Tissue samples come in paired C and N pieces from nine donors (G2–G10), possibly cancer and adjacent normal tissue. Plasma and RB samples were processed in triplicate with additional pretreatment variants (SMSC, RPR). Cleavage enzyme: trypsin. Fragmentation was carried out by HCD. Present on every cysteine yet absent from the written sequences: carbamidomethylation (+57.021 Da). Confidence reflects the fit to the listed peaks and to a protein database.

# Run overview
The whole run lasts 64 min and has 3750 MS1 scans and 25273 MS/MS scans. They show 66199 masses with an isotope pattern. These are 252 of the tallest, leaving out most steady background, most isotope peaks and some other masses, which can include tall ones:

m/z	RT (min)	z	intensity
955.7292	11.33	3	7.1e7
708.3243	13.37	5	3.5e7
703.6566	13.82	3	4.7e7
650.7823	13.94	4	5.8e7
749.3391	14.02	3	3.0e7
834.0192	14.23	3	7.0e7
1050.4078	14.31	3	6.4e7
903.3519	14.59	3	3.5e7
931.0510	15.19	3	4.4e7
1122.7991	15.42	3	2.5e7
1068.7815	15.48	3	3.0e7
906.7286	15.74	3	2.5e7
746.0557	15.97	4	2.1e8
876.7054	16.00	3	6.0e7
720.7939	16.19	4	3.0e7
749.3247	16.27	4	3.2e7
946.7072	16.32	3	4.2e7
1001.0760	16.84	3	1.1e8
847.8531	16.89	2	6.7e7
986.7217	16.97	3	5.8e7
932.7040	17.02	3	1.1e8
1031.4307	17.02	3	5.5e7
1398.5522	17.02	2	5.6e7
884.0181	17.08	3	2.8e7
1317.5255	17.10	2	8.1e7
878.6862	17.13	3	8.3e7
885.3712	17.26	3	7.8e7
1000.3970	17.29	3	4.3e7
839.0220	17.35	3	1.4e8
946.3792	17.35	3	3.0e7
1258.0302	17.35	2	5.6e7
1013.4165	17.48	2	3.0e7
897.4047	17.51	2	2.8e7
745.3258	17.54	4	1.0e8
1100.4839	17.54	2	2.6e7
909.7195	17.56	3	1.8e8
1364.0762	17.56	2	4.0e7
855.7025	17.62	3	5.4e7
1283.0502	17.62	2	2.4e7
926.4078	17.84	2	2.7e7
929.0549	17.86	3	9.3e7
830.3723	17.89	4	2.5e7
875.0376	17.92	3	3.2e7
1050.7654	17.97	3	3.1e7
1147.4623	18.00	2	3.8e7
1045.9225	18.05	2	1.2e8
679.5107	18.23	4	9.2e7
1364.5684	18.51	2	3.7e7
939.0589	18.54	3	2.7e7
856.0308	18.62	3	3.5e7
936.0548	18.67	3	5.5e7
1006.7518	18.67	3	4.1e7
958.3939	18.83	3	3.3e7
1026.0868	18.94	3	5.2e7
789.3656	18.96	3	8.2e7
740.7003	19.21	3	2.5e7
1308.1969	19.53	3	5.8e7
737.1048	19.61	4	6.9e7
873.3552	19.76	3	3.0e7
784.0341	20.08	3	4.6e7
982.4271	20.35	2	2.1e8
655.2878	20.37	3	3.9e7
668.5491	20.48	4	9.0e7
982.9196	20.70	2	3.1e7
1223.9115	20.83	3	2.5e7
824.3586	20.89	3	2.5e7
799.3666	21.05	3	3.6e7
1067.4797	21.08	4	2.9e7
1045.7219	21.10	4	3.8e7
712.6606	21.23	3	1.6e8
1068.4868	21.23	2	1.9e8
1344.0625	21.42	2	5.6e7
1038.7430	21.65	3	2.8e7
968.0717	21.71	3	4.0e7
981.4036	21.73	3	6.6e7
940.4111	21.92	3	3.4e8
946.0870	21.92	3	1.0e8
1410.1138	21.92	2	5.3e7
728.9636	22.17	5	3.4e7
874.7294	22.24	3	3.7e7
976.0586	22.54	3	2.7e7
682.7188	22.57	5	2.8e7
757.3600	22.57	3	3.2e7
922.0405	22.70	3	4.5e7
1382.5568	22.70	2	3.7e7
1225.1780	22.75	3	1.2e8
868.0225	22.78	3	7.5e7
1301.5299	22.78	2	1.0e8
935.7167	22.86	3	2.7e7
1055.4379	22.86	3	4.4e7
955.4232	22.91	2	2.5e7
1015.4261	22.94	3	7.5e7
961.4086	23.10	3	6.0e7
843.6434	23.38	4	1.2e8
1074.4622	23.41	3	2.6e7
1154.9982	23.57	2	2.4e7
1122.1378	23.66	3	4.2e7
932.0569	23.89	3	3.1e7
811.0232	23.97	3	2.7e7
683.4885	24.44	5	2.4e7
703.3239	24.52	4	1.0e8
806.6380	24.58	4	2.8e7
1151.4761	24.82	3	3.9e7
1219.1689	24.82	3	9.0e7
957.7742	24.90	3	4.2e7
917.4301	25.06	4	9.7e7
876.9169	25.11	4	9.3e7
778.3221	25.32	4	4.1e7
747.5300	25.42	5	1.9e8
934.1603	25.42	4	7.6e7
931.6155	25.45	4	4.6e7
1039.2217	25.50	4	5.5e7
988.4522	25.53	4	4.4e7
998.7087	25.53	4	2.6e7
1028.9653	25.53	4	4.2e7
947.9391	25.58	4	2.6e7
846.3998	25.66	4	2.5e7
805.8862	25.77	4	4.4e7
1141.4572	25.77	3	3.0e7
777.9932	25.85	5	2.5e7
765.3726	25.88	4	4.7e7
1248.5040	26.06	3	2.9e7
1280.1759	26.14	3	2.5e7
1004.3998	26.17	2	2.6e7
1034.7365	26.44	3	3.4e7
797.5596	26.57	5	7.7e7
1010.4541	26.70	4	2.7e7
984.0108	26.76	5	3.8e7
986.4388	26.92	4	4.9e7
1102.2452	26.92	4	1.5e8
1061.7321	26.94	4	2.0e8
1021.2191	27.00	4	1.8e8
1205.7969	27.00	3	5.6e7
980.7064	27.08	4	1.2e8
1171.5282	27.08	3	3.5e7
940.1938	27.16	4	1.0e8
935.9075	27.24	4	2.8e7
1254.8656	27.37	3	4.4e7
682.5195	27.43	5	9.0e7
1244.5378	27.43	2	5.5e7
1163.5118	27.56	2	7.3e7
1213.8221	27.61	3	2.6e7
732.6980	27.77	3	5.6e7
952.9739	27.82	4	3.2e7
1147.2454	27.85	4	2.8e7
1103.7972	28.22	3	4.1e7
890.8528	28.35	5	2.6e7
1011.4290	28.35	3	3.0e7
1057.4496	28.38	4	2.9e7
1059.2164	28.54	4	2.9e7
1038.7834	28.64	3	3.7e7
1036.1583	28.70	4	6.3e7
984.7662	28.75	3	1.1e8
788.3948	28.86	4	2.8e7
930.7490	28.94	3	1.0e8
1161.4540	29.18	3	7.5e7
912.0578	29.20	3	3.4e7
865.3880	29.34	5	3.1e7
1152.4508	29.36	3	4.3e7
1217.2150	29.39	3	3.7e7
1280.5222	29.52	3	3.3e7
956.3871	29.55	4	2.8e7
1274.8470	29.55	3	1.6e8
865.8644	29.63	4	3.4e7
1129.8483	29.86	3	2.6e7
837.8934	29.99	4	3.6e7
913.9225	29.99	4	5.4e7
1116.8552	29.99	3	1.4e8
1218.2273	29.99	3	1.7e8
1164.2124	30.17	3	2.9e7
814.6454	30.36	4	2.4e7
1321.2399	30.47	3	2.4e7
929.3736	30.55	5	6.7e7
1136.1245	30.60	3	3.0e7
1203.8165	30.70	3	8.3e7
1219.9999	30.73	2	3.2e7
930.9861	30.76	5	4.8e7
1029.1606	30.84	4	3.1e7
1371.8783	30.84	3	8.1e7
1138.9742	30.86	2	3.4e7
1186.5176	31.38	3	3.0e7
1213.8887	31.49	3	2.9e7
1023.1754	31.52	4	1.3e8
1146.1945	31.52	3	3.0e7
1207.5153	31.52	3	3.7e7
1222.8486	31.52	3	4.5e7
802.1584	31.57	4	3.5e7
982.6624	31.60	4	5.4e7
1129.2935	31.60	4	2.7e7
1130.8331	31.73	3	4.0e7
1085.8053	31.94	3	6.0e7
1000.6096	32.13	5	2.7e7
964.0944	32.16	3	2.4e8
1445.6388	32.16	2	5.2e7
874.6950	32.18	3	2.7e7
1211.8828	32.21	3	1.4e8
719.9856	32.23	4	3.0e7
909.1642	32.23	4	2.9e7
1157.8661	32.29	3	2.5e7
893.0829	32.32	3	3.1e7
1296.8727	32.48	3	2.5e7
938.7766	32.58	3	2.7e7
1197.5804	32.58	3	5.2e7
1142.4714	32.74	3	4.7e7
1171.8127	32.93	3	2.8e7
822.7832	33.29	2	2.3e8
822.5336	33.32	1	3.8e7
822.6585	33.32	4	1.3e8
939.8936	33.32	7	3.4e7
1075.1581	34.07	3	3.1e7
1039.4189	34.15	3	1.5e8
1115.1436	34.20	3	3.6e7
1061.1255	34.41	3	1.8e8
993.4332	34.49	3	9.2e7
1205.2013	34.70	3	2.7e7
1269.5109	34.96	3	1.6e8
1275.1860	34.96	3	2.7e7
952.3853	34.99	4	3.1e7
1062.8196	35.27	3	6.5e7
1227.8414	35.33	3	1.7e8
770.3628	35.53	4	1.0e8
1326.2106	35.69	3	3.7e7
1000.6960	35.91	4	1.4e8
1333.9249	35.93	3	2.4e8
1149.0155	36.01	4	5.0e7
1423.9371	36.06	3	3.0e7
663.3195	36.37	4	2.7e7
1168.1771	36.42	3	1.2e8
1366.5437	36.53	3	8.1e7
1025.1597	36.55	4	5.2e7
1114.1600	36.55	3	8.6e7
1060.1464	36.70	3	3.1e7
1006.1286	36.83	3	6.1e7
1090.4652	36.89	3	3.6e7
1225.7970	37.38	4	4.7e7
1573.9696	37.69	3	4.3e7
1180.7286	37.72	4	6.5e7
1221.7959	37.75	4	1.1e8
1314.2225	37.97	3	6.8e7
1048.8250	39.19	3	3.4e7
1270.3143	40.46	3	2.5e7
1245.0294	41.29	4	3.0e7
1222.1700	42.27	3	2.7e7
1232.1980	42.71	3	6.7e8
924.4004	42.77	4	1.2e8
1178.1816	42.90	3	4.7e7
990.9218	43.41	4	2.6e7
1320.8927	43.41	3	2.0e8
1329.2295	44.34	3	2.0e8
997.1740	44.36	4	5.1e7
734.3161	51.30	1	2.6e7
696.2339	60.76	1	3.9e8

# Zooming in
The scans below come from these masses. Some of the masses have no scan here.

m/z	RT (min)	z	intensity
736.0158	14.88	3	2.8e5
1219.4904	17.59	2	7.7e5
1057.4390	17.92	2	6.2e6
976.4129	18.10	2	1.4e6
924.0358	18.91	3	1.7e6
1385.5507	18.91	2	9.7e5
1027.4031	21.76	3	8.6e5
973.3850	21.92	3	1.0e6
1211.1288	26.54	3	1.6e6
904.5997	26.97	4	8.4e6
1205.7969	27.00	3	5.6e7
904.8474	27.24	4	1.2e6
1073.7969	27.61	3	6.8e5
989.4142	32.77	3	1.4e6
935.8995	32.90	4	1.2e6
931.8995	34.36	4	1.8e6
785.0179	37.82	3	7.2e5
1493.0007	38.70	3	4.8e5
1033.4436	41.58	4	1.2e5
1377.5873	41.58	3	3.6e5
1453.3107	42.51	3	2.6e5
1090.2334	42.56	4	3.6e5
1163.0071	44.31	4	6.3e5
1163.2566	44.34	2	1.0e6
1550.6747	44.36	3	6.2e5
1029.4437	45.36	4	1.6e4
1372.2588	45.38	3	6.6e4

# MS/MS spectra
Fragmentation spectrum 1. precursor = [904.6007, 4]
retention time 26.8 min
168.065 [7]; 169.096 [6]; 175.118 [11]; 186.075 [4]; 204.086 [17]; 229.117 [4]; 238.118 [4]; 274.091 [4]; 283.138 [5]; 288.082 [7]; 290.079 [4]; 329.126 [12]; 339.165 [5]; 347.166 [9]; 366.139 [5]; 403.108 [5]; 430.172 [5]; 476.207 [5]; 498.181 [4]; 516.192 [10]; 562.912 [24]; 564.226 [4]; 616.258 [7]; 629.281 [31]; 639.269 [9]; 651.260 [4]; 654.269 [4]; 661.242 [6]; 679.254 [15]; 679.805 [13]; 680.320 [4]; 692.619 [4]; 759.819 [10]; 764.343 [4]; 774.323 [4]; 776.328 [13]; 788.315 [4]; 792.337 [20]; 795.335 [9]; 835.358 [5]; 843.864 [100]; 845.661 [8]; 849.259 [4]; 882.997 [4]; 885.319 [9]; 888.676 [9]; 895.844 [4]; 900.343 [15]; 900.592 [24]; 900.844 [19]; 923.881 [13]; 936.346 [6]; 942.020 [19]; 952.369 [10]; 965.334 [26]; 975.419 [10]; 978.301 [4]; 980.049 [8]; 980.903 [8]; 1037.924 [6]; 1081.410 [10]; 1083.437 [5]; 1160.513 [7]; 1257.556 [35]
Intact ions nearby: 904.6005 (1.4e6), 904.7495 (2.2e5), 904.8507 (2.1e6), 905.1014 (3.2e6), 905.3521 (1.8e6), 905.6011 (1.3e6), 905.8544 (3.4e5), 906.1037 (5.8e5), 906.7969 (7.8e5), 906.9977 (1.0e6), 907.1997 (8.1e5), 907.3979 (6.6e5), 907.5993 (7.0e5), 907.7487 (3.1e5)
Explained peaks:
175.118,y1
347.166,y3
476.207,y4
639.269,y5
776.328,y6
975.419,y8
1160.513,y10
1257.556,y11
629.281,y11(2+)
679.805,y12(2+)
759.819,y13(2+)
795.335,y14(2+)
843.864,y15(2+)
562.912,y15(3+)
923.881,y16(2+)
616.258,y16(3+)
980.903,y17(2+)
654.269,y17(3+)
1037.924,y18(2+)
788.315,y20(3+)
845.661,y22(3+)
888.676,y23(3+)
942.020,y24(3+)
229.117,b2
516.192,b5
679.254,b6
792.337,b7
952.369,b8
1081.410,b9
835.358,y15-NH3(2+)
498.181,b5-H2O
661.242,b6-H2O
774.323,b7-H2O
651.260,a6
764.343,a7
900.343,precursor-NH3(4+)
169.096,int PA
283.138,int PGQ
288.082,int DDG
290.079,int CE
329.126,int CPA
403.108,int DDGD
430.172,int HYE
900.592,precursor-NH3(4+) isotope
900.844,precursor-NH3(4+) 2nd isotope
Sequence: LDDGDYLCEDGCQNNCPACTPGQAQHYEGDR - firm, 99%

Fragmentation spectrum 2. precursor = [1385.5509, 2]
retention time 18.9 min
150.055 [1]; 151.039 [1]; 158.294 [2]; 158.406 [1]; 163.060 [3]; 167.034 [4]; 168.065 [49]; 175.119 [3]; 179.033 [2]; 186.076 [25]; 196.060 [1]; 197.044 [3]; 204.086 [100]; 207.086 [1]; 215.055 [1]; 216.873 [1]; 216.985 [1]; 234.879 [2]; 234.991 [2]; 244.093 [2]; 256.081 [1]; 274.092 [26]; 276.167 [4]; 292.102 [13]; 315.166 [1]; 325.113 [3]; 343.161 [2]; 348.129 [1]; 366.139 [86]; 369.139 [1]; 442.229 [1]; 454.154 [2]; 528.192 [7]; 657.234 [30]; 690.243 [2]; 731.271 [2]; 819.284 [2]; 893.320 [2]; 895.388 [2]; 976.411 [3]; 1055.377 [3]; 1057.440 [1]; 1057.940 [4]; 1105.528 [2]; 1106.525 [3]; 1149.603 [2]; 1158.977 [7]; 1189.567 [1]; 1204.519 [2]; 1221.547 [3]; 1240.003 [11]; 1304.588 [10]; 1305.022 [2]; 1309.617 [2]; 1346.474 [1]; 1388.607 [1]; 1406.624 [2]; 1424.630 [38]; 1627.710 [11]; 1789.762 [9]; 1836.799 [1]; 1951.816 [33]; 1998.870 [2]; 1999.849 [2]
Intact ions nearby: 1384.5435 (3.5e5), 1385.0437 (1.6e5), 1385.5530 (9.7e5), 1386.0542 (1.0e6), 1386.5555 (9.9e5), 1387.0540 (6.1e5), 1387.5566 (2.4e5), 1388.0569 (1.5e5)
Explained peaks:
175.119,y1
276.167,y2
1106.525,y10
244.093,b3
343.161,b4
442.229,b5
315.166,a4
168.065,ox HexNAc-2H2O
186.076,ox HexNAc-H2O
204.086,ox HexNAc
274.092,ox NeuAc-H2O
292.102,ox NeuAc
366.139,ox HexHexNAc
528.192,ox Hex2HexNAc
657.234,ox HexHexNAcNeuAc
895.388,Y3(2+)
976.411,Y4(2+)
1057.440,Y5(2+)
1221.547,Y0
1424.630,Y1
1627.710,Y2
1789.762,Y3
1951.816,Y4
1057.940,Y5(2+) isotope
Sequence: DAGVVCTN(HexNAc3Hex4NeuAc1)ETR - good, 90%

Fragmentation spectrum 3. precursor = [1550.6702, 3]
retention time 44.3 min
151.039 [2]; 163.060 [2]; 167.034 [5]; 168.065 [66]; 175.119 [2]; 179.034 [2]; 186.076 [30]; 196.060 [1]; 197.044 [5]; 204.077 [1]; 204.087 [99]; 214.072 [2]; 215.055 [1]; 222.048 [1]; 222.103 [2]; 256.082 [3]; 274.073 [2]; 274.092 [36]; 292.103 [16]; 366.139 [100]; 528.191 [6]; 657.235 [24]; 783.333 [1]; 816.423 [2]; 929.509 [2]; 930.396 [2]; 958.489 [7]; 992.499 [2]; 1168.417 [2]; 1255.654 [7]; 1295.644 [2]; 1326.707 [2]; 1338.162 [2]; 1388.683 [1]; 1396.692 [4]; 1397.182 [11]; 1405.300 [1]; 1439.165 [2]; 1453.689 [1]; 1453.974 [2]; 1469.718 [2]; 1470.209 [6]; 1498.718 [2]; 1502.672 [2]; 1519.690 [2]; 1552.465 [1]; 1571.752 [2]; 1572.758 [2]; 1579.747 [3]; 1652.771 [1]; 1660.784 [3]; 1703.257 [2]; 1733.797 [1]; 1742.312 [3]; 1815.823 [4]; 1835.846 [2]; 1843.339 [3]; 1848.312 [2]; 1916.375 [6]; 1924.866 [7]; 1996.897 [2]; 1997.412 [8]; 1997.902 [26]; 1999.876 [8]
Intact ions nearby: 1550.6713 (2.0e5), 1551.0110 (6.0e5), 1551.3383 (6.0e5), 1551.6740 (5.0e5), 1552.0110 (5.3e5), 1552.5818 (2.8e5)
Explained peaks: -
Sequence: unidentified

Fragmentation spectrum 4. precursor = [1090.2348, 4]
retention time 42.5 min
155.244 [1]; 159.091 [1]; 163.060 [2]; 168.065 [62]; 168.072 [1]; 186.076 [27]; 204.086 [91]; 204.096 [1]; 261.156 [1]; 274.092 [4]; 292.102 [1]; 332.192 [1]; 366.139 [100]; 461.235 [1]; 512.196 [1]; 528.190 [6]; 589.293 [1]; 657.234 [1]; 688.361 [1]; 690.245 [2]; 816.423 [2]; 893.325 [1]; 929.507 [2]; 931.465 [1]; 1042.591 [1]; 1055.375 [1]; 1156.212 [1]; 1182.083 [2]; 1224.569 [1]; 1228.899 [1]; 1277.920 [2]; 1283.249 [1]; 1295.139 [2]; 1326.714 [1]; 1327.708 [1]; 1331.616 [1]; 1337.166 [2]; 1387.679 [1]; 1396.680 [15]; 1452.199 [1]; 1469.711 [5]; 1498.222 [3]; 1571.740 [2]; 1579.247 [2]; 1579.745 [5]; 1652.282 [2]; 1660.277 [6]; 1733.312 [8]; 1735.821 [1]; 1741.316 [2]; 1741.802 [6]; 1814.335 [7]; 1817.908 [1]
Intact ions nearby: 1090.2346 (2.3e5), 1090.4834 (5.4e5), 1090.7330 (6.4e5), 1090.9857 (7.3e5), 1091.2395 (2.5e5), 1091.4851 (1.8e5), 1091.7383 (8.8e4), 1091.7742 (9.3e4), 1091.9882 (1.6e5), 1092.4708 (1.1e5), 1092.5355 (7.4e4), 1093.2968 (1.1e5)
Explained peaks:
261.156,y2
332.192,y3
461.235,y4
589.293,y5
688.361,y6
816.423,y7
929.507,y8
1042.591,y9
1326.714,y11
1817.908,y15
168.065,ox HexNAc-2H2O
186.076,ox HexNAc-H2O
204.086,ox HexNAc
366.139,ox HexHexNAc
512.196,ox HexHexNAcFuc
528.190,ox Hex2HexNAc
1295.139,Y0(2+)
1396.680,Y1(2+)
1469.711,Y1+Fuc(2+)
1498.222,Y2(2+)
1579.247,Y3(2+)
1660.277,Y4(2+)
159.091,imm(W)
1327.708,y11 isotope
1579.745,Y3(2+) isotope
Sequence: LNWTAADQAYEHFIIQVQEANK, glycosylated (about 1769 Da of glycan, composition uncertain) - good, 90%

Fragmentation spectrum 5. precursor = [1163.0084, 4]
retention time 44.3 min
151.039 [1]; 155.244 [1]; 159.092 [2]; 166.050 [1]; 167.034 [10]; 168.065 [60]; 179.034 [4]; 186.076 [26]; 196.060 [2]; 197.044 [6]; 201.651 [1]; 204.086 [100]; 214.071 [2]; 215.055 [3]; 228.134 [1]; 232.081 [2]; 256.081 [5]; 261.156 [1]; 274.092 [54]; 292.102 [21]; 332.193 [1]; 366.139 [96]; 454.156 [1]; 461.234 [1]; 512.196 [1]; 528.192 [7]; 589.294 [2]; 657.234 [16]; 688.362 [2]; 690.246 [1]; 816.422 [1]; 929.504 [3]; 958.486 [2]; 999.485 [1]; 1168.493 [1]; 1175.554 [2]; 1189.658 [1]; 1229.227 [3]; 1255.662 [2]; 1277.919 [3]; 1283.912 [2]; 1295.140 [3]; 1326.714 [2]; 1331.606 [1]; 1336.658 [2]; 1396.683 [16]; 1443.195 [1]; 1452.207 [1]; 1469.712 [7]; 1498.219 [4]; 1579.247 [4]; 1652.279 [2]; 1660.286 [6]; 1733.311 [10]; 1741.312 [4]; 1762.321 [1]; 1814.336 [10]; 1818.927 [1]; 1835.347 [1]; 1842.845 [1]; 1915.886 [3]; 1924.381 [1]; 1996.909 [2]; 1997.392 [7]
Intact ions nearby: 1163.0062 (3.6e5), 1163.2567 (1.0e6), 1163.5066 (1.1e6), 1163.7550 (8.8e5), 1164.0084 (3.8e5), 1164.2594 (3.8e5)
Explained peaks:
261.156,y2
332.193,y3
461.234,y4
589.294,y5
688.362,y6
816.422,y7
929.504,y8
1189.658,y10
1326.714,y11
228.134,b2
168.065,ox HexNAc-2H2O
186.076,ox HexNAc-H2O
204.086,ox HexNAc
274.092,ox NeuAc-H2O
292.102,ox NeuAc
366.139,ox HexHexNAc
512.196,ox HexHexNAcFuc
528.192,ox Hex2HexNAc
657.234,ox HexHexNAcNeuAc
1295.140,Y0(2+)
1396.683,Y1(2+)
1469.712,Y1+Fuc(2+)
1498.219,Y2(2+)
1579.247,Y3(2+)
1660.286,Y4(2+)
1741.312,Y5(2+)
159.092,imm(W)
Sequence: LN(HexNAc4Hex5Fuc1NeuAc1)WTAADQAYEHFIIQVQEANK - good, 90%

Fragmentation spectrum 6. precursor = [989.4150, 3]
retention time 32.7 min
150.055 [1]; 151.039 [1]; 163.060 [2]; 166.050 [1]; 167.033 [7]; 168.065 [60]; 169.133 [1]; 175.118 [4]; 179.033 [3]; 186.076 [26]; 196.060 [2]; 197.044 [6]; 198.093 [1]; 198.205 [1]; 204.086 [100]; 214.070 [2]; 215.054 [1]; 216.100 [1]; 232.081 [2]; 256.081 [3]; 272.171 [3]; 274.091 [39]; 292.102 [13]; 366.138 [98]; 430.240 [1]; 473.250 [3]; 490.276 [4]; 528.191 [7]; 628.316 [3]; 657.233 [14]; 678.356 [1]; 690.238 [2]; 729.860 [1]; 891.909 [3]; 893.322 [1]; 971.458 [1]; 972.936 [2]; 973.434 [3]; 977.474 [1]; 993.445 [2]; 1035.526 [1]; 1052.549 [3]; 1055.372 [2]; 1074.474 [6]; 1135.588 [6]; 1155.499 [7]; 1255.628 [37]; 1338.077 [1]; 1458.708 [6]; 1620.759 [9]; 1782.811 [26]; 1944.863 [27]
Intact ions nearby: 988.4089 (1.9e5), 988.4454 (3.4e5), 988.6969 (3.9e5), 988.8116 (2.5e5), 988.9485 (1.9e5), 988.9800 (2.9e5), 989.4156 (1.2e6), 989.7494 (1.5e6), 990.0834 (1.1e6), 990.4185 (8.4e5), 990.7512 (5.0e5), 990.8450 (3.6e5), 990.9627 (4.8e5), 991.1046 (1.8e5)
Explained peaks:
175.118,y1
490.276,y4
678.356,y6
473.250,y4-NH3
168.065,ox HexNAc-2H2O
186.076,ox HexNAc-H2O
204.086,ox HexNAc
274.091,ox NeuAc-H2O
292.102,ox NeuAc
366.138,ox HexHexNAc
528.191,ox Hex2HexNAc
628.316,Y1(2+)
657.233,ox HexHexNAcNeuAc
729.860,Y2(2+)
891.909,Y4(2+)
972.936,Y5(2+)
1052.549,Y0
1255.628,Y1
1458.708,Y2
1620.759,Y3
1782.811,Y4
1944.863,Y5
973.434,Y5(2+) isotope
Sequence: FN(HexNAc4Hex5NeuAc1)ISTPAFR - good, 90%

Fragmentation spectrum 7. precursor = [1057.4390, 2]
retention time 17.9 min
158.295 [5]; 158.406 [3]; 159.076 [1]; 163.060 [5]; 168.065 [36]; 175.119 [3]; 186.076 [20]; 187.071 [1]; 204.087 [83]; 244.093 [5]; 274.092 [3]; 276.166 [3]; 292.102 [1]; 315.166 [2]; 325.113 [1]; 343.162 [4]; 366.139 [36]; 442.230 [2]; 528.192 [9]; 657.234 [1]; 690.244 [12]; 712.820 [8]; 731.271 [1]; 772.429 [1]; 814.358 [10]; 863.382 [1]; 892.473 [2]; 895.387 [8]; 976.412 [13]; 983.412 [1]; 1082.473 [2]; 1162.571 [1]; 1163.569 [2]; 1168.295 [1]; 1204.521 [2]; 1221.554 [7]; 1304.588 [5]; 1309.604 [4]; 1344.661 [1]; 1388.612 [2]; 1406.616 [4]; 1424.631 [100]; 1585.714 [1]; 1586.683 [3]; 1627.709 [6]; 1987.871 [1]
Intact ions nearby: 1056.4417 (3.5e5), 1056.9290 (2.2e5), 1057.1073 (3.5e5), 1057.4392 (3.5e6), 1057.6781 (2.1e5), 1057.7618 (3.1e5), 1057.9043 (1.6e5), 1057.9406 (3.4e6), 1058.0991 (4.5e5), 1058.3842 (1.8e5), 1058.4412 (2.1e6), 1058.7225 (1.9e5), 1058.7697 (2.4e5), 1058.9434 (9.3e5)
Explained peaks:
175.119,y1
276.166,y2
187.071,b2
244.093,b3
343.162,b4
442.230,b5
159.076,a2
315.166,a4
168.065,ox HexNAc-2H2O
186.076,ox HexNAc-H2O
204.087,ox HexNAc
366.139,ox HexHexNAc
528.192,ox Hex2HexNAc
712.820,Y1(2+)
814.358,Y2(2+)
895.387,Y3(2+)
976.412,Y4(2+)
1221.554,Y0
1424.631,Y1
1627.709,Y2
Sequence: DAGVVCTNETR, glycosylated (about 892 Da of glycan, composition uncertain) - good, 90%

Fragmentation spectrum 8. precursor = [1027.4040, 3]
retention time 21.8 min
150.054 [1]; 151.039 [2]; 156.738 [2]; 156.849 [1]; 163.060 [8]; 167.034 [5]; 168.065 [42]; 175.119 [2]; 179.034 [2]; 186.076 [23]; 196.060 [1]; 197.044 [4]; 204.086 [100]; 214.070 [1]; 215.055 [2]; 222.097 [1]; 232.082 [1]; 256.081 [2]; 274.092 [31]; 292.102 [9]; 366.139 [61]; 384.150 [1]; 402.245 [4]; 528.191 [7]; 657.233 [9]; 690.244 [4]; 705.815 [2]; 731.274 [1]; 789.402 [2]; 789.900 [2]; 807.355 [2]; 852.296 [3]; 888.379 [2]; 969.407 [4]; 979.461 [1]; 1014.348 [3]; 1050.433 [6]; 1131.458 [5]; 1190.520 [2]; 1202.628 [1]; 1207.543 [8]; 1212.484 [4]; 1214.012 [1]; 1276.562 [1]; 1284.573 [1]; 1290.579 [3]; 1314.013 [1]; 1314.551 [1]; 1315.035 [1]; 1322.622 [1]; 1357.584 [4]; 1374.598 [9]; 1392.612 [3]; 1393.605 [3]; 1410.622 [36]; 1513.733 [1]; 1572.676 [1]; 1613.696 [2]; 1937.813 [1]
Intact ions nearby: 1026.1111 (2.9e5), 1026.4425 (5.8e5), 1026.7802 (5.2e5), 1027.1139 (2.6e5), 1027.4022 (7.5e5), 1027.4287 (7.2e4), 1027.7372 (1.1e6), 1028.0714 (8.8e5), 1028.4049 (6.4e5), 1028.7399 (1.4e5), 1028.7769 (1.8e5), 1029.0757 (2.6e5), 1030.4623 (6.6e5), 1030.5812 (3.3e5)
Explained peaks:
175.119,y1
402.245,y3
979.461,y8
168.065,ox HexNAc-2H2O
186.076,ox HexNAc-H2O
204.086,ox HexNAc
274.092,ox NeuAc-H2O
292.102,ox NeuAc
366.139,ox HexHexNAc
528.191,ox Hex2HexNAc
657.233,ox HexHexNAcNeuAc
705.815,Y1(2+)
807.355,Y2(2+)
888.379,Y3(2+)
969.407,Y4(2+)
1050.433,Y5(2+)
1207.543,Y0
1410.622,Y1
1613.696,Y2
1937.813,Y4
Sequence: N(HexNAc3Hex6NeuAc1)NSNNFDLNR - good, 90%

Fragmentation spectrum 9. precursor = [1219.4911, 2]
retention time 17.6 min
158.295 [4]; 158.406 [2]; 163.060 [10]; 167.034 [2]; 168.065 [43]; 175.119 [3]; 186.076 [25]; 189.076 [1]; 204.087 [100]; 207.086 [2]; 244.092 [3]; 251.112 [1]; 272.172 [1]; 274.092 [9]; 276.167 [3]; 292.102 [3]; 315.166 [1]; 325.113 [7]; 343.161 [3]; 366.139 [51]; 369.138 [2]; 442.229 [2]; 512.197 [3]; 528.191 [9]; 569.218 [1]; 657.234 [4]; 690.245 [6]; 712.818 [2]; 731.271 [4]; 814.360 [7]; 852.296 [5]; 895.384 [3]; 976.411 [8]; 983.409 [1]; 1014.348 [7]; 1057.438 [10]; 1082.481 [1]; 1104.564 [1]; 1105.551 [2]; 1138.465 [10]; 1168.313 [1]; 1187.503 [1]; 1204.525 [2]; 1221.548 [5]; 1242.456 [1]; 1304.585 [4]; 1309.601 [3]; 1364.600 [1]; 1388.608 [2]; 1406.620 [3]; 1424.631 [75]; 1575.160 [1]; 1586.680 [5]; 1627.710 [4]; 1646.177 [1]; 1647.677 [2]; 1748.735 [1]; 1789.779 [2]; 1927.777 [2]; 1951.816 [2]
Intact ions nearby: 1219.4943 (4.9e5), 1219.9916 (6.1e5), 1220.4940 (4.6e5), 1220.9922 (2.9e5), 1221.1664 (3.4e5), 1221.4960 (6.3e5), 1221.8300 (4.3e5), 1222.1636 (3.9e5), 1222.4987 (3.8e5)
Explained peaks:
175.119,y1
276.167,y2
244.092,b3
343.161,b4
442.229,b5
315.166,a4
168.065,ox HexNAc-2H2O
186.076,ox HexNAc-H2O
204.087,ox HexNAc
366.139,ox HexHexNAc
528.191,ox Hex2HexNAc
712.818,Y1(2+)
814.360,Y2(2+)
895.384,Y3(2+)
976.411,Y4(2+)
1057.438,Y5(2+)
1221.548,Y0
1424.631,Y1
1627.710,Y2
1951.816,Y4
Sequence: DAGVVCTNETR carrying about 1216 Da of N-glycan of unsettled composition - good, 90%

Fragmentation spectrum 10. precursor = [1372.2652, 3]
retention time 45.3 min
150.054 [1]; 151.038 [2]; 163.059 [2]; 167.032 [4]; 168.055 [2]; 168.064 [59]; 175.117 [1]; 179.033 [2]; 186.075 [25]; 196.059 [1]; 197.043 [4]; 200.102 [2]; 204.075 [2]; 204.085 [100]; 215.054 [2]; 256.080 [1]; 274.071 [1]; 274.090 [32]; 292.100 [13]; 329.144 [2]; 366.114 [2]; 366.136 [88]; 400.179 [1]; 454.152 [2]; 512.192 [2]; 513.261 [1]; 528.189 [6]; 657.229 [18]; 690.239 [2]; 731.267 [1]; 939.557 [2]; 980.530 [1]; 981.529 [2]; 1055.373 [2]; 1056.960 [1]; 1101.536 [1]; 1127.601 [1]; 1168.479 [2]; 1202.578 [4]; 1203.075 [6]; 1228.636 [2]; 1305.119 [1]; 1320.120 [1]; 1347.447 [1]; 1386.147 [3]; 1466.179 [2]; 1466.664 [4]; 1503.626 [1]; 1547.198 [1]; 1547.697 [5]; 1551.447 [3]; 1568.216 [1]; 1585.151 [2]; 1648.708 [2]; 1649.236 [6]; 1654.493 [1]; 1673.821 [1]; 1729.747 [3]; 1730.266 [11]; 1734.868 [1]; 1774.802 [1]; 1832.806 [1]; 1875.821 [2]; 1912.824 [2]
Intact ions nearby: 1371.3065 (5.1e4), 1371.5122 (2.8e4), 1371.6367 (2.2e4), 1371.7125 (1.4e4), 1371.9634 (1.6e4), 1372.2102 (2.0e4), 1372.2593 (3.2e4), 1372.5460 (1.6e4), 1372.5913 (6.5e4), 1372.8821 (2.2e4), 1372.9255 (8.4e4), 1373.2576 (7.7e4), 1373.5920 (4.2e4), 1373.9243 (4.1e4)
Explained peaks:
980.530,y8
1127.601,y9
1228.636,y10
200.102,b2
329.144,b3
400.179,b4
513.261,b5
168.064,ox HexNAc-2H2O
186.075,ox HexNAc-H2O
204.085,ox HexNAc
274.090,ox NeuAc-H2O
292.100,ox NeuAc
366.136,ox HexHexNAc
528.189,ox Hex2HexNAc
657.229,ox HexHexNAcNeuAc
1202.578,Y1(2+)
1466.179,Y4(2+)
1547.198,Y5(2+)
1203.075,Y1(2+) isotope
1547.697,Y5(2+) isotope
Sequence: AQEALSMGNATFYEVESILK carrying about 1914 Da of N-glycan of unsettled composition - good, 90%

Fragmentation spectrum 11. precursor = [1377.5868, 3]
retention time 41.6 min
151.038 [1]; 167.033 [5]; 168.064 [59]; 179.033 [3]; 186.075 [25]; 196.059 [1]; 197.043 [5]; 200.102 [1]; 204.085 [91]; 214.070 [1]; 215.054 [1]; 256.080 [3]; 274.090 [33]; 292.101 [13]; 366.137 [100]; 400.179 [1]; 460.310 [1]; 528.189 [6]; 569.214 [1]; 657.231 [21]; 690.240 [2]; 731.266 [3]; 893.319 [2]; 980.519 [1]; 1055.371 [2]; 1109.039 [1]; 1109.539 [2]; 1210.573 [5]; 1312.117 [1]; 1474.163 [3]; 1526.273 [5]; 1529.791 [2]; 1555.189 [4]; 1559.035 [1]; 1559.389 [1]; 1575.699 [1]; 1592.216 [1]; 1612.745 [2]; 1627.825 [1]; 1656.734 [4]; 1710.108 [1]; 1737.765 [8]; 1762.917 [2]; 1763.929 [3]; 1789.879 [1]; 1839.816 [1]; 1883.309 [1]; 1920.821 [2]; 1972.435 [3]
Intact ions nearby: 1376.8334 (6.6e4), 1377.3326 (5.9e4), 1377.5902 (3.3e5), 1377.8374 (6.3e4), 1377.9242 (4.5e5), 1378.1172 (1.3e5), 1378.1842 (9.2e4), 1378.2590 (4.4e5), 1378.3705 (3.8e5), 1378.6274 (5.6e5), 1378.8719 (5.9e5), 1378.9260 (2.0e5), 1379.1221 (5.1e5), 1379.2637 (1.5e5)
Explained peaks:
460.310,y4
980.519,y8
200.102,b2
400.179,b4
168.064,ox HexNAc-2H2O
186.075,ox HexNAc-H2O
204.085,ox HexNAc
274.090,ox NeuAc-H2O
292.101,ox NeuAc
366.137,ox HexHexNAc
528.189,ox Hex2HexNAc
657.231,ox HexHexNAcNeuAc
1109.039,Y0(2+)
1210.573,Y1(2+)
1312.117,Y2(2+)
1474.163,Y4(2+)
1555.189,Y5(2+)
1109.539,Y0(2+) isotope
Sequence: AQEALSM(ox)GN(HexNAc4Hex5NeuAc1)ATFYEVESILK - good, 90%

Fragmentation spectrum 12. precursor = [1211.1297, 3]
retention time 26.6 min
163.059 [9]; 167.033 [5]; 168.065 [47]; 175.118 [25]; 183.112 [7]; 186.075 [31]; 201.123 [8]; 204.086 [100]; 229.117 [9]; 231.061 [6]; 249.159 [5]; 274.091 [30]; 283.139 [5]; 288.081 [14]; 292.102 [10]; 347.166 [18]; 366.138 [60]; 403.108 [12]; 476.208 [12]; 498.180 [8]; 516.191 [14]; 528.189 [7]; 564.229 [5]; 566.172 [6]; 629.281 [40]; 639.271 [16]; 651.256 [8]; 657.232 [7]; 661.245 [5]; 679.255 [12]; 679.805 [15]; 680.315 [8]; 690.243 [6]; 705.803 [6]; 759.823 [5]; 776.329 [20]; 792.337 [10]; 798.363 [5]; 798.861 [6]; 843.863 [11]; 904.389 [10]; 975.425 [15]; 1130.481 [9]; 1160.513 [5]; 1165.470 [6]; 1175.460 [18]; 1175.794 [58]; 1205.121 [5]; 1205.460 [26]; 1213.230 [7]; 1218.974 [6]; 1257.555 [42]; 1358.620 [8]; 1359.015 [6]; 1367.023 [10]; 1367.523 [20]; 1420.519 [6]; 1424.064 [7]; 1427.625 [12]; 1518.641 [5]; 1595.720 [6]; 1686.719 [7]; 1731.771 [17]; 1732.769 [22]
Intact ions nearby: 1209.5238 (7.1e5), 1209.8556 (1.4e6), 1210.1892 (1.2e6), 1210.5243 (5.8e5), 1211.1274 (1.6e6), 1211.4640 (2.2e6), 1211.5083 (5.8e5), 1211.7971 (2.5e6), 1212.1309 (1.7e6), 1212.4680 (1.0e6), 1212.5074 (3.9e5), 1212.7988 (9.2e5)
Explained peaks: -
Sequence: no peptide assigned

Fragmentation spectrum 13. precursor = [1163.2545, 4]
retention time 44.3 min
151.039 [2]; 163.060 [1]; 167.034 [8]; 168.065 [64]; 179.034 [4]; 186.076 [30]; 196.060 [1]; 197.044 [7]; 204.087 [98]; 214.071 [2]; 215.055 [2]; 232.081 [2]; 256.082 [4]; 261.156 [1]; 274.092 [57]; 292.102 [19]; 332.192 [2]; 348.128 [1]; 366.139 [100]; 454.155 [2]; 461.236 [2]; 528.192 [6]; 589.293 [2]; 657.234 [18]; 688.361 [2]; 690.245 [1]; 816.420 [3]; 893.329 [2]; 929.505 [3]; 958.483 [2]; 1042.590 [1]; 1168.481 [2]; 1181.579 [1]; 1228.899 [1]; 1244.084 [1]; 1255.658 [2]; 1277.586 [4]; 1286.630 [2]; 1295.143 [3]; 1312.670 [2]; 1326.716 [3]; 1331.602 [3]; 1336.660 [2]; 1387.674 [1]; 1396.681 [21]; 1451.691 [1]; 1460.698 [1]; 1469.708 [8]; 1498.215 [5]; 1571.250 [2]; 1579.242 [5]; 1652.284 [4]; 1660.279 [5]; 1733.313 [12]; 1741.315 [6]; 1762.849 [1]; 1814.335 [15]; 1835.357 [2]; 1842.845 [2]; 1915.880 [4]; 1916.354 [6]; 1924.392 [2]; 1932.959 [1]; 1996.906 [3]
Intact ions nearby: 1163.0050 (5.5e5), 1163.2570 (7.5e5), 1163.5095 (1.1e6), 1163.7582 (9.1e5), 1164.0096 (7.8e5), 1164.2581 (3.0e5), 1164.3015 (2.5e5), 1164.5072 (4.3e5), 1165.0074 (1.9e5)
Explained peaks:
261.156,y2
332.192,y3
461.236,y4
589.293,y5
688.361,y6
816.420,y7
929.505,y8
1042.590,y9
1326.716,y11
1932.959,y16
1181.579,y20(2+)
168.065,ox HexNAc-2H2O
186.076,ox HexNAc-H2O
204.087,ox HexNAc
274.092,ox NeuAc-H2O
292.102,ox NeuAc
366.139,ox HexHexNAc
528.192,ox Hex2HexNAc
657.234,ox HexHexNAcNeuAc
1295.143,Y0(2+)
1396.681,Y1(2+)
1469.708,Y1+Fuc(2+)
1498.215,Y2(2+)
1571.250,Y2+Fuc(2+)
1579.242,Y3(2+)
1660.279,Y4(2+)
Sequence: LN(HexNAc4Hex5Fuc1NeuAc1)WTAADQAYEHFIIQVQEANK via the M+1 peak - good, 90%

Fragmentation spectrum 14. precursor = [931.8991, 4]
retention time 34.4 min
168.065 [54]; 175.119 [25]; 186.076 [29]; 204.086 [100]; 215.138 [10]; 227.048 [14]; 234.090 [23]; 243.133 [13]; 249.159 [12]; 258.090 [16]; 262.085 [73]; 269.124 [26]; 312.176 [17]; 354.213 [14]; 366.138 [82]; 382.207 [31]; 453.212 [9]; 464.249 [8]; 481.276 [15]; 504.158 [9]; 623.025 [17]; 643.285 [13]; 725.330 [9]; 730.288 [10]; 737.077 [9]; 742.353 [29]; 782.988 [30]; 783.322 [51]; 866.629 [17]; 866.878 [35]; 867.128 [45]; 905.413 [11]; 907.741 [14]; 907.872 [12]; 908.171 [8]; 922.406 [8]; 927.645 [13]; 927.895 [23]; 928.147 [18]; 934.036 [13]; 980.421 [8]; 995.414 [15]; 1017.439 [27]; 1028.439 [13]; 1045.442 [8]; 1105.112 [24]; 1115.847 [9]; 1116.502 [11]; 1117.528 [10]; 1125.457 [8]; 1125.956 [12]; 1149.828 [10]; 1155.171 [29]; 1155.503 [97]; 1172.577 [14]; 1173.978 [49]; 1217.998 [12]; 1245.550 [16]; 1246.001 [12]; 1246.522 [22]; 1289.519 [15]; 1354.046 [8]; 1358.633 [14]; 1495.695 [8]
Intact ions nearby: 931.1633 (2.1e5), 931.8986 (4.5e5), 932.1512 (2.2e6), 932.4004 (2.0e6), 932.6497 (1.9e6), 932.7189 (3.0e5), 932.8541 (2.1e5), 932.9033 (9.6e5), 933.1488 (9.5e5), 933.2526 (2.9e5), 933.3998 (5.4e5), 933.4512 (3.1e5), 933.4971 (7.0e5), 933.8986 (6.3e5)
Explained peaks:
175.119,y1
312.176,y2
730.288,y5
1017.439,y8
1116.502,y9
1245.550,y10
1358.633,y11
1495.695,y12
922.406,y15(2+)
1045.442,y17(2+)
1125.457,y18(2+)
1173.978,y19(2+)
782.988,y19(3+)
1246.001,y21(2+)
1289.519,y22(2+)
1354.046,y23(2+)
1155.171,y30(3+)
866.629,y30(4+)
262.085,b2
643.285,b6
742.353,b7
905.413,b8
725.330,b7-NH3
234.090,a2
927.645,precursor-NH3(4+)
269.124,int PGN
382.207,int PGNL
481.276,int PGNLV
504.158,int PCMD
783.322,y19(3+) isotope
866.878,y30(4+) isotope
867.128,y30(4+) 2nd isotope
927.895,precursor-NH3(4+) isotope
928.147,precursor-NH3(4+) 2nd isotope
1125.956,y18(2+) isotope
1155.503,y30(3+) isotope
Sequence: TCPGNLVYLESGSPCMDTCSHLEVSSLCEEHR - firm, 99%

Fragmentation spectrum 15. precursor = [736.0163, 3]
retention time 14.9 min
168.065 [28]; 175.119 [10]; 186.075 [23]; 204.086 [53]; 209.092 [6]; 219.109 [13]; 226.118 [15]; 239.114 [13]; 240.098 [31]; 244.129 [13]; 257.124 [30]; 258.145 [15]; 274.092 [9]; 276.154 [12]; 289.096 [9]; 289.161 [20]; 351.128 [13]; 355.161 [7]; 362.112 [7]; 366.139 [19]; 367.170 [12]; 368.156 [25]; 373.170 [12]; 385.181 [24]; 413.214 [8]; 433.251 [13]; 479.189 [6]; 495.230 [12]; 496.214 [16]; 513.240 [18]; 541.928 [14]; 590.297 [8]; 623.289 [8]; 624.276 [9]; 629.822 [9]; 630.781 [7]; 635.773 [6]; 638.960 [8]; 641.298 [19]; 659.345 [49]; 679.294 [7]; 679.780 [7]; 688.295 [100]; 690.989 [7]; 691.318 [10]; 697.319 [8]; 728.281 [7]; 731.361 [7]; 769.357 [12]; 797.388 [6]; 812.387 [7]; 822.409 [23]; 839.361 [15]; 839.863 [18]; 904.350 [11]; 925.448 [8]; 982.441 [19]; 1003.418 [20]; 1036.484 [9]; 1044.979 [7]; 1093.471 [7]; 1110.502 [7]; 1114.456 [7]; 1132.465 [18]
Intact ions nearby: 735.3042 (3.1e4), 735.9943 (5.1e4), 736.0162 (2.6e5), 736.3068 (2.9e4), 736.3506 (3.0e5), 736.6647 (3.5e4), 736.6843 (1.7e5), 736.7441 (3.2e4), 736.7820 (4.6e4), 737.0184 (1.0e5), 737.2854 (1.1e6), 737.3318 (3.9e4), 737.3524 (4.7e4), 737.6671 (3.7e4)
Explained peaks:
276.154,y3
413.214,y4
797.388,y7
925.448,y8
257.124,b2
385.181,b3
513.240,b4
641.298,b5
769.357,b6
1044.979,b17(2+)
258.145,y3-H2O
1036.484,y9-NH3
239.114,b2-H2O
240.098,b2-NH3
367.170,b3-H2O
368.156,b3-NH3
495.230,b4-H2O
496.214,b4-NH3
623.289,b5-H2O
624.276,b5-NH3
Sequence: QQQQQQQQQQQQQQHSAV - firm, 99%

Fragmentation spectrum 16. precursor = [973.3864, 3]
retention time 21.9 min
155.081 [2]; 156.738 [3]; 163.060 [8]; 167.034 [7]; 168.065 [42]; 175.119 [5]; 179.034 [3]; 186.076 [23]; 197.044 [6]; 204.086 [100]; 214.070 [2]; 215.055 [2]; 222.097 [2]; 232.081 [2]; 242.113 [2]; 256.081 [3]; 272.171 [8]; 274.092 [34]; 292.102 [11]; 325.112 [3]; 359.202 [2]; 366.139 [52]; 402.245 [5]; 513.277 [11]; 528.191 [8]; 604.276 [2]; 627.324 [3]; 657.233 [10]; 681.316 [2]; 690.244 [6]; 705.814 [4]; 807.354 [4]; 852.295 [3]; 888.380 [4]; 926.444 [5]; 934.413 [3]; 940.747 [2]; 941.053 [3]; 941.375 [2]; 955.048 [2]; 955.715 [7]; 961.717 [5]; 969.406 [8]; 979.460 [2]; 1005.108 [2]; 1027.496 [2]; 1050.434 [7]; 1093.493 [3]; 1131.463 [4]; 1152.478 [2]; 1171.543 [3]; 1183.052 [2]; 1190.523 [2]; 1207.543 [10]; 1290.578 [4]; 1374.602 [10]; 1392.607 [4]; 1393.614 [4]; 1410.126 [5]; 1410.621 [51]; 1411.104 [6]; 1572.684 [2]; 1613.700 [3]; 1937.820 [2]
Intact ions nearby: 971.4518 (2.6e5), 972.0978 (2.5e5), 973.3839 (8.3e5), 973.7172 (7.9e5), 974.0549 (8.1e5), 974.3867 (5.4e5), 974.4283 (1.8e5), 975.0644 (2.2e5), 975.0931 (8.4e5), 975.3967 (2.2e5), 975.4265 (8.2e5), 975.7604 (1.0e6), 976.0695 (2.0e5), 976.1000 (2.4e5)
Explained peaks:
175.119,y1
402.245,y3
979.460,y8
1093.493,y9
168.065,ox HexNAc-2H2O
186.076,ox HexNAc-H2O
204.086,ox HexNAc
274.092,ox NeuAc-H2O
292.102,ox NeuAc
366.139,ox HexHexNAc
528.191,ox Hex2HexNAc
604.276,Y0(2+)
657.233,ox HexHexNAcNeuAc
705.814,Y1(2+)
807.354,Y2(2+)
888.380,Y3(2+)
969.406,Y4(2+)
1050.434,Y5(2+)
1207.543,Y0
1410.621,Y1
1613.700,Y2
1937.820,Y4
Sequence: N(HexNAc3Hex5NeuAc1)NSNNFDLNR - good, 90%

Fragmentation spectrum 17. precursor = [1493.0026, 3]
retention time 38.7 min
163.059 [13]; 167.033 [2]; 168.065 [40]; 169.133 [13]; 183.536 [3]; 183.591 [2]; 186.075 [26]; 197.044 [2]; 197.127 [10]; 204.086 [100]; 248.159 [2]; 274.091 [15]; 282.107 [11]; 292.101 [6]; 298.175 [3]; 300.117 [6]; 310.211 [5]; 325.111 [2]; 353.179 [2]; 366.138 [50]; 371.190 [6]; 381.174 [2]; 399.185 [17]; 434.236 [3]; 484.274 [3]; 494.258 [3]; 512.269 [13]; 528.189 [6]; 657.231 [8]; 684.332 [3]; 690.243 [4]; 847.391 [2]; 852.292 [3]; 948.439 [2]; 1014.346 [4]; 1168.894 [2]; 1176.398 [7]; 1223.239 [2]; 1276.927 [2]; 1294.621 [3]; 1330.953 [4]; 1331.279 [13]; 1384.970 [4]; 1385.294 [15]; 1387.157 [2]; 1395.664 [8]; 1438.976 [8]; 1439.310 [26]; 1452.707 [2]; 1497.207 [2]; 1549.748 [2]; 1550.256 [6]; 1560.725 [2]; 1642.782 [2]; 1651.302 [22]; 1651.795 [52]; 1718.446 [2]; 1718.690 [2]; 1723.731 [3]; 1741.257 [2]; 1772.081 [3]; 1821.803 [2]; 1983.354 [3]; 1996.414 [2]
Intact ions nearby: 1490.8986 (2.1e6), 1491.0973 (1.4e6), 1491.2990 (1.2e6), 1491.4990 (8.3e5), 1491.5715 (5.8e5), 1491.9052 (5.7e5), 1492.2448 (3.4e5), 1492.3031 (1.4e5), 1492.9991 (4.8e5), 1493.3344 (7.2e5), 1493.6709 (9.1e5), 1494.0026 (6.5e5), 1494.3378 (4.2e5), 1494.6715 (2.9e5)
Explained peaks:
248.159,y2
434.236,y3
684.332,y5
847.391,y6
948.439,y7
1560.725,y13
300.117,b3
399.185,b4
512.269,b5
282.107,b3-H2O
381.174,b4-H2O
494.258,b5-H2O
371.190,a4
484.274,a5
168.065,ox HexNAc-2H2O
186.075,ox HexNAc-H2O
204.086,ox HexNAc
366.138,ox HexHexNAc
528.189,ox Hex2HexNAc
1168.894,Y2(3+)
1276.927,Y4(3+)
1330.953,Y5(3+)
1549.748,Y0(2+)
1651.302,Y1(2+)
169.133,int PV-CO
197.127,int PV
298.175,int PVT
310.211,int PVL
1331.279,Y5(3+) isotope
1550.256,Y0(2+) isotope
1651.795,Y1(2+) isotope
Sequence: DSPVLPVTLQCNLTSSSHTLTYSYWTK plus an N-glycan near 1378 Da; its composition is open - good, 90%

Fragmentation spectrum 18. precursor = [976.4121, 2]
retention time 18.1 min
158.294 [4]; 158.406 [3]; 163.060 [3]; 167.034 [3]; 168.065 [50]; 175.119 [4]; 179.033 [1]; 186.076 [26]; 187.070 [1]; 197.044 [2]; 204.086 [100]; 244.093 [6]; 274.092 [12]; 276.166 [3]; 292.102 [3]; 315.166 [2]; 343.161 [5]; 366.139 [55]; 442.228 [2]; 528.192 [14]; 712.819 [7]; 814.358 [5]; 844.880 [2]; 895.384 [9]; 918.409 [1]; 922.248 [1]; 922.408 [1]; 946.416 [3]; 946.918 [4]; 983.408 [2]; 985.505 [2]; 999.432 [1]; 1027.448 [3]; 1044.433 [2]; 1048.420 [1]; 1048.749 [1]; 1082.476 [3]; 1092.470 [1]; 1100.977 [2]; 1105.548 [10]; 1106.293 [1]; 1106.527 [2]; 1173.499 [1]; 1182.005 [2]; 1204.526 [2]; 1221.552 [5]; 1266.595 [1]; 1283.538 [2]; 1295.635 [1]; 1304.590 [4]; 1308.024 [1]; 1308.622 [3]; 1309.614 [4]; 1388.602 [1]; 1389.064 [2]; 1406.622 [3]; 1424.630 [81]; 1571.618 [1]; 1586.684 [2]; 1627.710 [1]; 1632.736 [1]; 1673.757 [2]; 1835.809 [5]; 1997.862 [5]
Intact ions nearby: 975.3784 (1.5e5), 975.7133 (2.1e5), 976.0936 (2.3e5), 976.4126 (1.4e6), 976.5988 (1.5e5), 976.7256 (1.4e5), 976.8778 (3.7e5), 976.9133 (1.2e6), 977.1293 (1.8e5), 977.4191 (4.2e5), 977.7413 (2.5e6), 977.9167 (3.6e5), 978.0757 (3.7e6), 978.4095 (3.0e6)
Explained peaks:
175.119,y1
276.166,y2
1106.527,y10
187.070,b2
244.093,b3
343.161,b4
442.228,b5
315.166,a4
168.065,ox HexNAc-2H2O
186.076,ox HexNAc-H2O
204.086,ox HexNAc
366.139,ox HexHexNAc
528.192,ox Hex2HexNAc
712.819,Y1(2+)
814.358,Y2(2+)
895.384,Y3(2+)
1221.552,Y0
1424.630,Y1
1627.710,Y2
Sequence: DAGVVCTNETR carrying about 730 Da of N-glycan of unsettled composition - good, 90%

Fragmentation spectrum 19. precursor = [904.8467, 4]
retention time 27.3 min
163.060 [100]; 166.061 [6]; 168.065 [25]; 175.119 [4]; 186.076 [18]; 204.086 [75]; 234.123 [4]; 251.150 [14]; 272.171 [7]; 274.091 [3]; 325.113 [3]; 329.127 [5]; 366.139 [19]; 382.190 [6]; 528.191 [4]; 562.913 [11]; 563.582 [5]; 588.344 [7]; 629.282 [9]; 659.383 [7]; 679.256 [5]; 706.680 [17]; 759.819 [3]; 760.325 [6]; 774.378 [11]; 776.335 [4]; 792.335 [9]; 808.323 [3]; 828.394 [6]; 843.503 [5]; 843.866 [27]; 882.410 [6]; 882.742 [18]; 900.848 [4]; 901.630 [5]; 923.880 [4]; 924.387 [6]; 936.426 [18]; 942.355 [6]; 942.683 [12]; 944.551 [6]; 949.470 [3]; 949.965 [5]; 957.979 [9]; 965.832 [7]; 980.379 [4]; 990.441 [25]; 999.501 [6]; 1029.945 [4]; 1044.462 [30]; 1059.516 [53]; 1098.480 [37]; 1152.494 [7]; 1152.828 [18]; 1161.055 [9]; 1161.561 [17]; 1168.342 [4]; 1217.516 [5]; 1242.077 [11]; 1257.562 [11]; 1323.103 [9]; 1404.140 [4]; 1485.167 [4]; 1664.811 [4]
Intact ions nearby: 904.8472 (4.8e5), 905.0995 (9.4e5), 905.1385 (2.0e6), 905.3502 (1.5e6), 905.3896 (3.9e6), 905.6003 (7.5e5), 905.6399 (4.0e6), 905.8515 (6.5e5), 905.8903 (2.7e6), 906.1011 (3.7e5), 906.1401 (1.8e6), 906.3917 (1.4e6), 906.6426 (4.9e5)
Explained peaks:
175.119,y1
776.335,y6
1257.562,y11
629.282,y11(2+)
759.819,y13(2+)
843.866,y15(2+)
562.913,y15(3+)
923.880,y16(2+)
942.355,y24(3+)
679.256,b6
792.335,b7
924.387,y16(2+) isotope
942.683,y24(3+) isotope
Sequence: LDDGDYLCEDGCQNN(deam)CPACTPGQAQHYEGDR - tentative, 40% / LDDGDYLCEDGCQN(deam)NCPACTPGQAQHYEGDR - tentative, 40% / LDDGDYLCEDGCQ(deam)NNCPACTPGQAQHYEGDR - speculative, 5%

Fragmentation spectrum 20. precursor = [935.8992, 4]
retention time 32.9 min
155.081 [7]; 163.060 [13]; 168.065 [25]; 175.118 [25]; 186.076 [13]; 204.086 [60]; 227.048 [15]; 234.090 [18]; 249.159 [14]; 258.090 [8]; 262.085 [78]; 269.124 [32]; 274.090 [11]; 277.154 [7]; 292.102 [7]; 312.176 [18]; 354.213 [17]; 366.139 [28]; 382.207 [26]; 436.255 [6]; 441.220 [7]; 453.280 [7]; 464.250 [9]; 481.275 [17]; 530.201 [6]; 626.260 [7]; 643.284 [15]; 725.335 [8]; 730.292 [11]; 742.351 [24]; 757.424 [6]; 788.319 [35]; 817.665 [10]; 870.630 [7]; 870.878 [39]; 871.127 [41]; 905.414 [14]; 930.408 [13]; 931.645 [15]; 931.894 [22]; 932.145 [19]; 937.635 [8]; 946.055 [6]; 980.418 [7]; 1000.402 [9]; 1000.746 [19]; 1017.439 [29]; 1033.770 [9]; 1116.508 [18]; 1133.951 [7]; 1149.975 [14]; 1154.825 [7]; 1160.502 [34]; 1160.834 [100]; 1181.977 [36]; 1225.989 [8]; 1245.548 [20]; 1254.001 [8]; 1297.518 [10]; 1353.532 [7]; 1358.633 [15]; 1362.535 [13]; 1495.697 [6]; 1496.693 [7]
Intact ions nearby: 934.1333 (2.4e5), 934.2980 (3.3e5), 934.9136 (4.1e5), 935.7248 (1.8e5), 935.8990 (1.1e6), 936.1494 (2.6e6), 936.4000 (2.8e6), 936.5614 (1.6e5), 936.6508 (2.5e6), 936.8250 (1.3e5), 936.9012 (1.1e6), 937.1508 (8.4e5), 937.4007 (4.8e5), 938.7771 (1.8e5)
Compared with scan 14, the neutral mass is about 16.00 Da heavier. Shared peaks include scan 14's y1, y2, y5, y8, y9, y10, y11 and y12. Shifted by that mass, divided by the ion's charge: scan 14's y19(2+) to 1181.977, y19(3+) to 788.319, y21(2+) to 1254.001, y22(2+) to 1297.518, y30(3+) to 1160.502.
Explained peaks:
175.118,y1
312.176,y2
441.220,y3
730.292,y5
930.408,y7
1017.439,y8
1116.508,y9
1245.548,y10
1358.633,y11
1495.697,y12
1181.977,y19(2+)
788.319,y19(3+)
1254.001,y21(2+)
1297.518,y22(2+)
946.055,y24(3+)
1000.402,y25(3+)
1160.502,y30(3+)
870.630,y30(4+)
262.085,b2
530.201,b5
643.284,b6
742.351,b7
905.414,b8
1149.975,y19-CH4SO(2+)
1353.532,y23-NH3(2+)
626.260,b6-NH3
234.090,a2
931.645,precursor-NH3(4+)
155.081,int PG
249.159,int YL-CO
258.090,int CP
269.124,int PGN
277.154,int YL
382.207,int PGNL
481.275,int PGNLV
931.894,precursor-NH3(4+) isotope
932.145,precursor-NH3(4+) 2nd isotope
1000.746,y25(3+) isotope
1160.834,y30(3+) isotope
1496.693,y12 isotope
Sequence: TCPGNLVYLESGSPCM(ox)DTCSHLEVSSLCEEHR - firm, 99%

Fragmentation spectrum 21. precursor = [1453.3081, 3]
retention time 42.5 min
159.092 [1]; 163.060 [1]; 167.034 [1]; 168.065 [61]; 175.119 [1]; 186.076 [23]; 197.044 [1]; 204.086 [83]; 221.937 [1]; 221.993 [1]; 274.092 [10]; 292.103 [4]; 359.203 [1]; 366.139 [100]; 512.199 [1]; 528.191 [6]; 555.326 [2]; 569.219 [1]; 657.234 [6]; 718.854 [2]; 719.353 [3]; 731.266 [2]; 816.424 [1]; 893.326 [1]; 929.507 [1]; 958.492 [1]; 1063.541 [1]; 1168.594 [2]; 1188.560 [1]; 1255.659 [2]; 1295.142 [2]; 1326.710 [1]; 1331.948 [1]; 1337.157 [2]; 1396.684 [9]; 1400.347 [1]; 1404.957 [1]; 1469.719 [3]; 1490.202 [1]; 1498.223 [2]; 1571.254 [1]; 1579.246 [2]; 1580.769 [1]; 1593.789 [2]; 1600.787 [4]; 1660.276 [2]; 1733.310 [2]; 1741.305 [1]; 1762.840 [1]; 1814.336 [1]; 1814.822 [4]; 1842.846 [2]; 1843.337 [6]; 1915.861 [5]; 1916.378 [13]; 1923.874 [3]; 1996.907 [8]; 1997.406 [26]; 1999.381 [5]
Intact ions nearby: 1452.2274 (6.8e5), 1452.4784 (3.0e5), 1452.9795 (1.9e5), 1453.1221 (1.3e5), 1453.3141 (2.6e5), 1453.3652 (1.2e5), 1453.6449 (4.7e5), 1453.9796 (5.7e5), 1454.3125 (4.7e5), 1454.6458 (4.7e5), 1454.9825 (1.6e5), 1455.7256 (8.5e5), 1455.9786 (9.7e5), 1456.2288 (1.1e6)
Explained peaks: -
Sequence: no confident match

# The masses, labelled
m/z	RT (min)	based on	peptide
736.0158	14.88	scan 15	QQQQQQQQQQQQQQHSAV
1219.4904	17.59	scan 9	DAGVVCTNETR plus an N-glycan near 1216 Da; its composition is open
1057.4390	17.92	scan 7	DAGVVCTNETR plus an N-glycan near 892 Da; its composition is open
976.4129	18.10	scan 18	DAGVVCTNETR plus an N-glycan near 730 Da; its composition is open
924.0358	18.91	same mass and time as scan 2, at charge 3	DAGVVCTN(HexNAc3Hex4NeuAc1)ETR
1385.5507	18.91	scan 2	DAGVVCTN(HexNAc3Hex4NeuAc1)ETR
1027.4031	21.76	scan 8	N(HexNAc3Hex6NeuAc1)NSNNFDLNR
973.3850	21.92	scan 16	N(HexNAc3Hex5NeuAc1)NSNNFDLNR
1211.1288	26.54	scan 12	unlabelled
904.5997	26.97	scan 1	LDDGDYLCEDGCQNNCPACTPGQAQHYEGDR
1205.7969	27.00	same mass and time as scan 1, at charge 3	LDDGDYLCEDGCQNNCPACTPGQAQHYEGDR
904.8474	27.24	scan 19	LDDGDYLCEDGCQNN(deam)CPACTPGQAQHYEGDR (site uncertain)
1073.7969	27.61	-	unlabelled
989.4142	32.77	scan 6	FN(HexNAc4Hex5NeuAc1)ISTPAFR
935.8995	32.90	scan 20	TCPGNLVYLESGSPCM(ox)DTCSHLEVSSLCEEHR
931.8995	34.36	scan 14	TCPGNLVYLESGSPCMDTCSHLEVSSLCEEHR
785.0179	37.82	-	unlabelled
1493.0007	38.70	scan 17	DSPVLPVTLQCNLTSSSHTLTYSYWTK, glycosylated (about 1378 Da of glycan, composition uncertain)
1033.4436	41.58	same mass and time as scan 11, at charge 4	AQEALSM(ox)GN(HexNAc4Hex5NeuAc1)ATFYEVESILK
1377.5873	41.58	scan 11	AQEALSM(ox)GN(HexNAc4Hex5NeuAc1)ATFYEVESILK
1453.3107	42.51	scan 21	unlabelled
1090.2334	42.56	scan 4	LNWTAADQAYEHFIIQVQEANK with an N-glycan of about 1769 Da, composition not settled
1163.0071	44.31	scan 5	LN(HexNAc4Hex5Fuc1NeuAc1)WTAADQAYEHFIIQVQEANK
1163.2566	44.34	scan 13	LN(HexNAc4Hex5Fuc1NeuAc1)WTAADQAYEHFIIQVQEANK via the M+1 peak
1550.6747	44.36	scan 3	unlabelled
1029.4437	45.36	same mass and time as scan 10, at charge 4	AQEALSMGNATFYEVESILK carrying about 1914 Da of N-glycan of unsettled composition
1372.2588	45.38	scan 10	AQEALSMGNATFYEVESILK carrying about 1914 Da of N-glycan of unsettled composition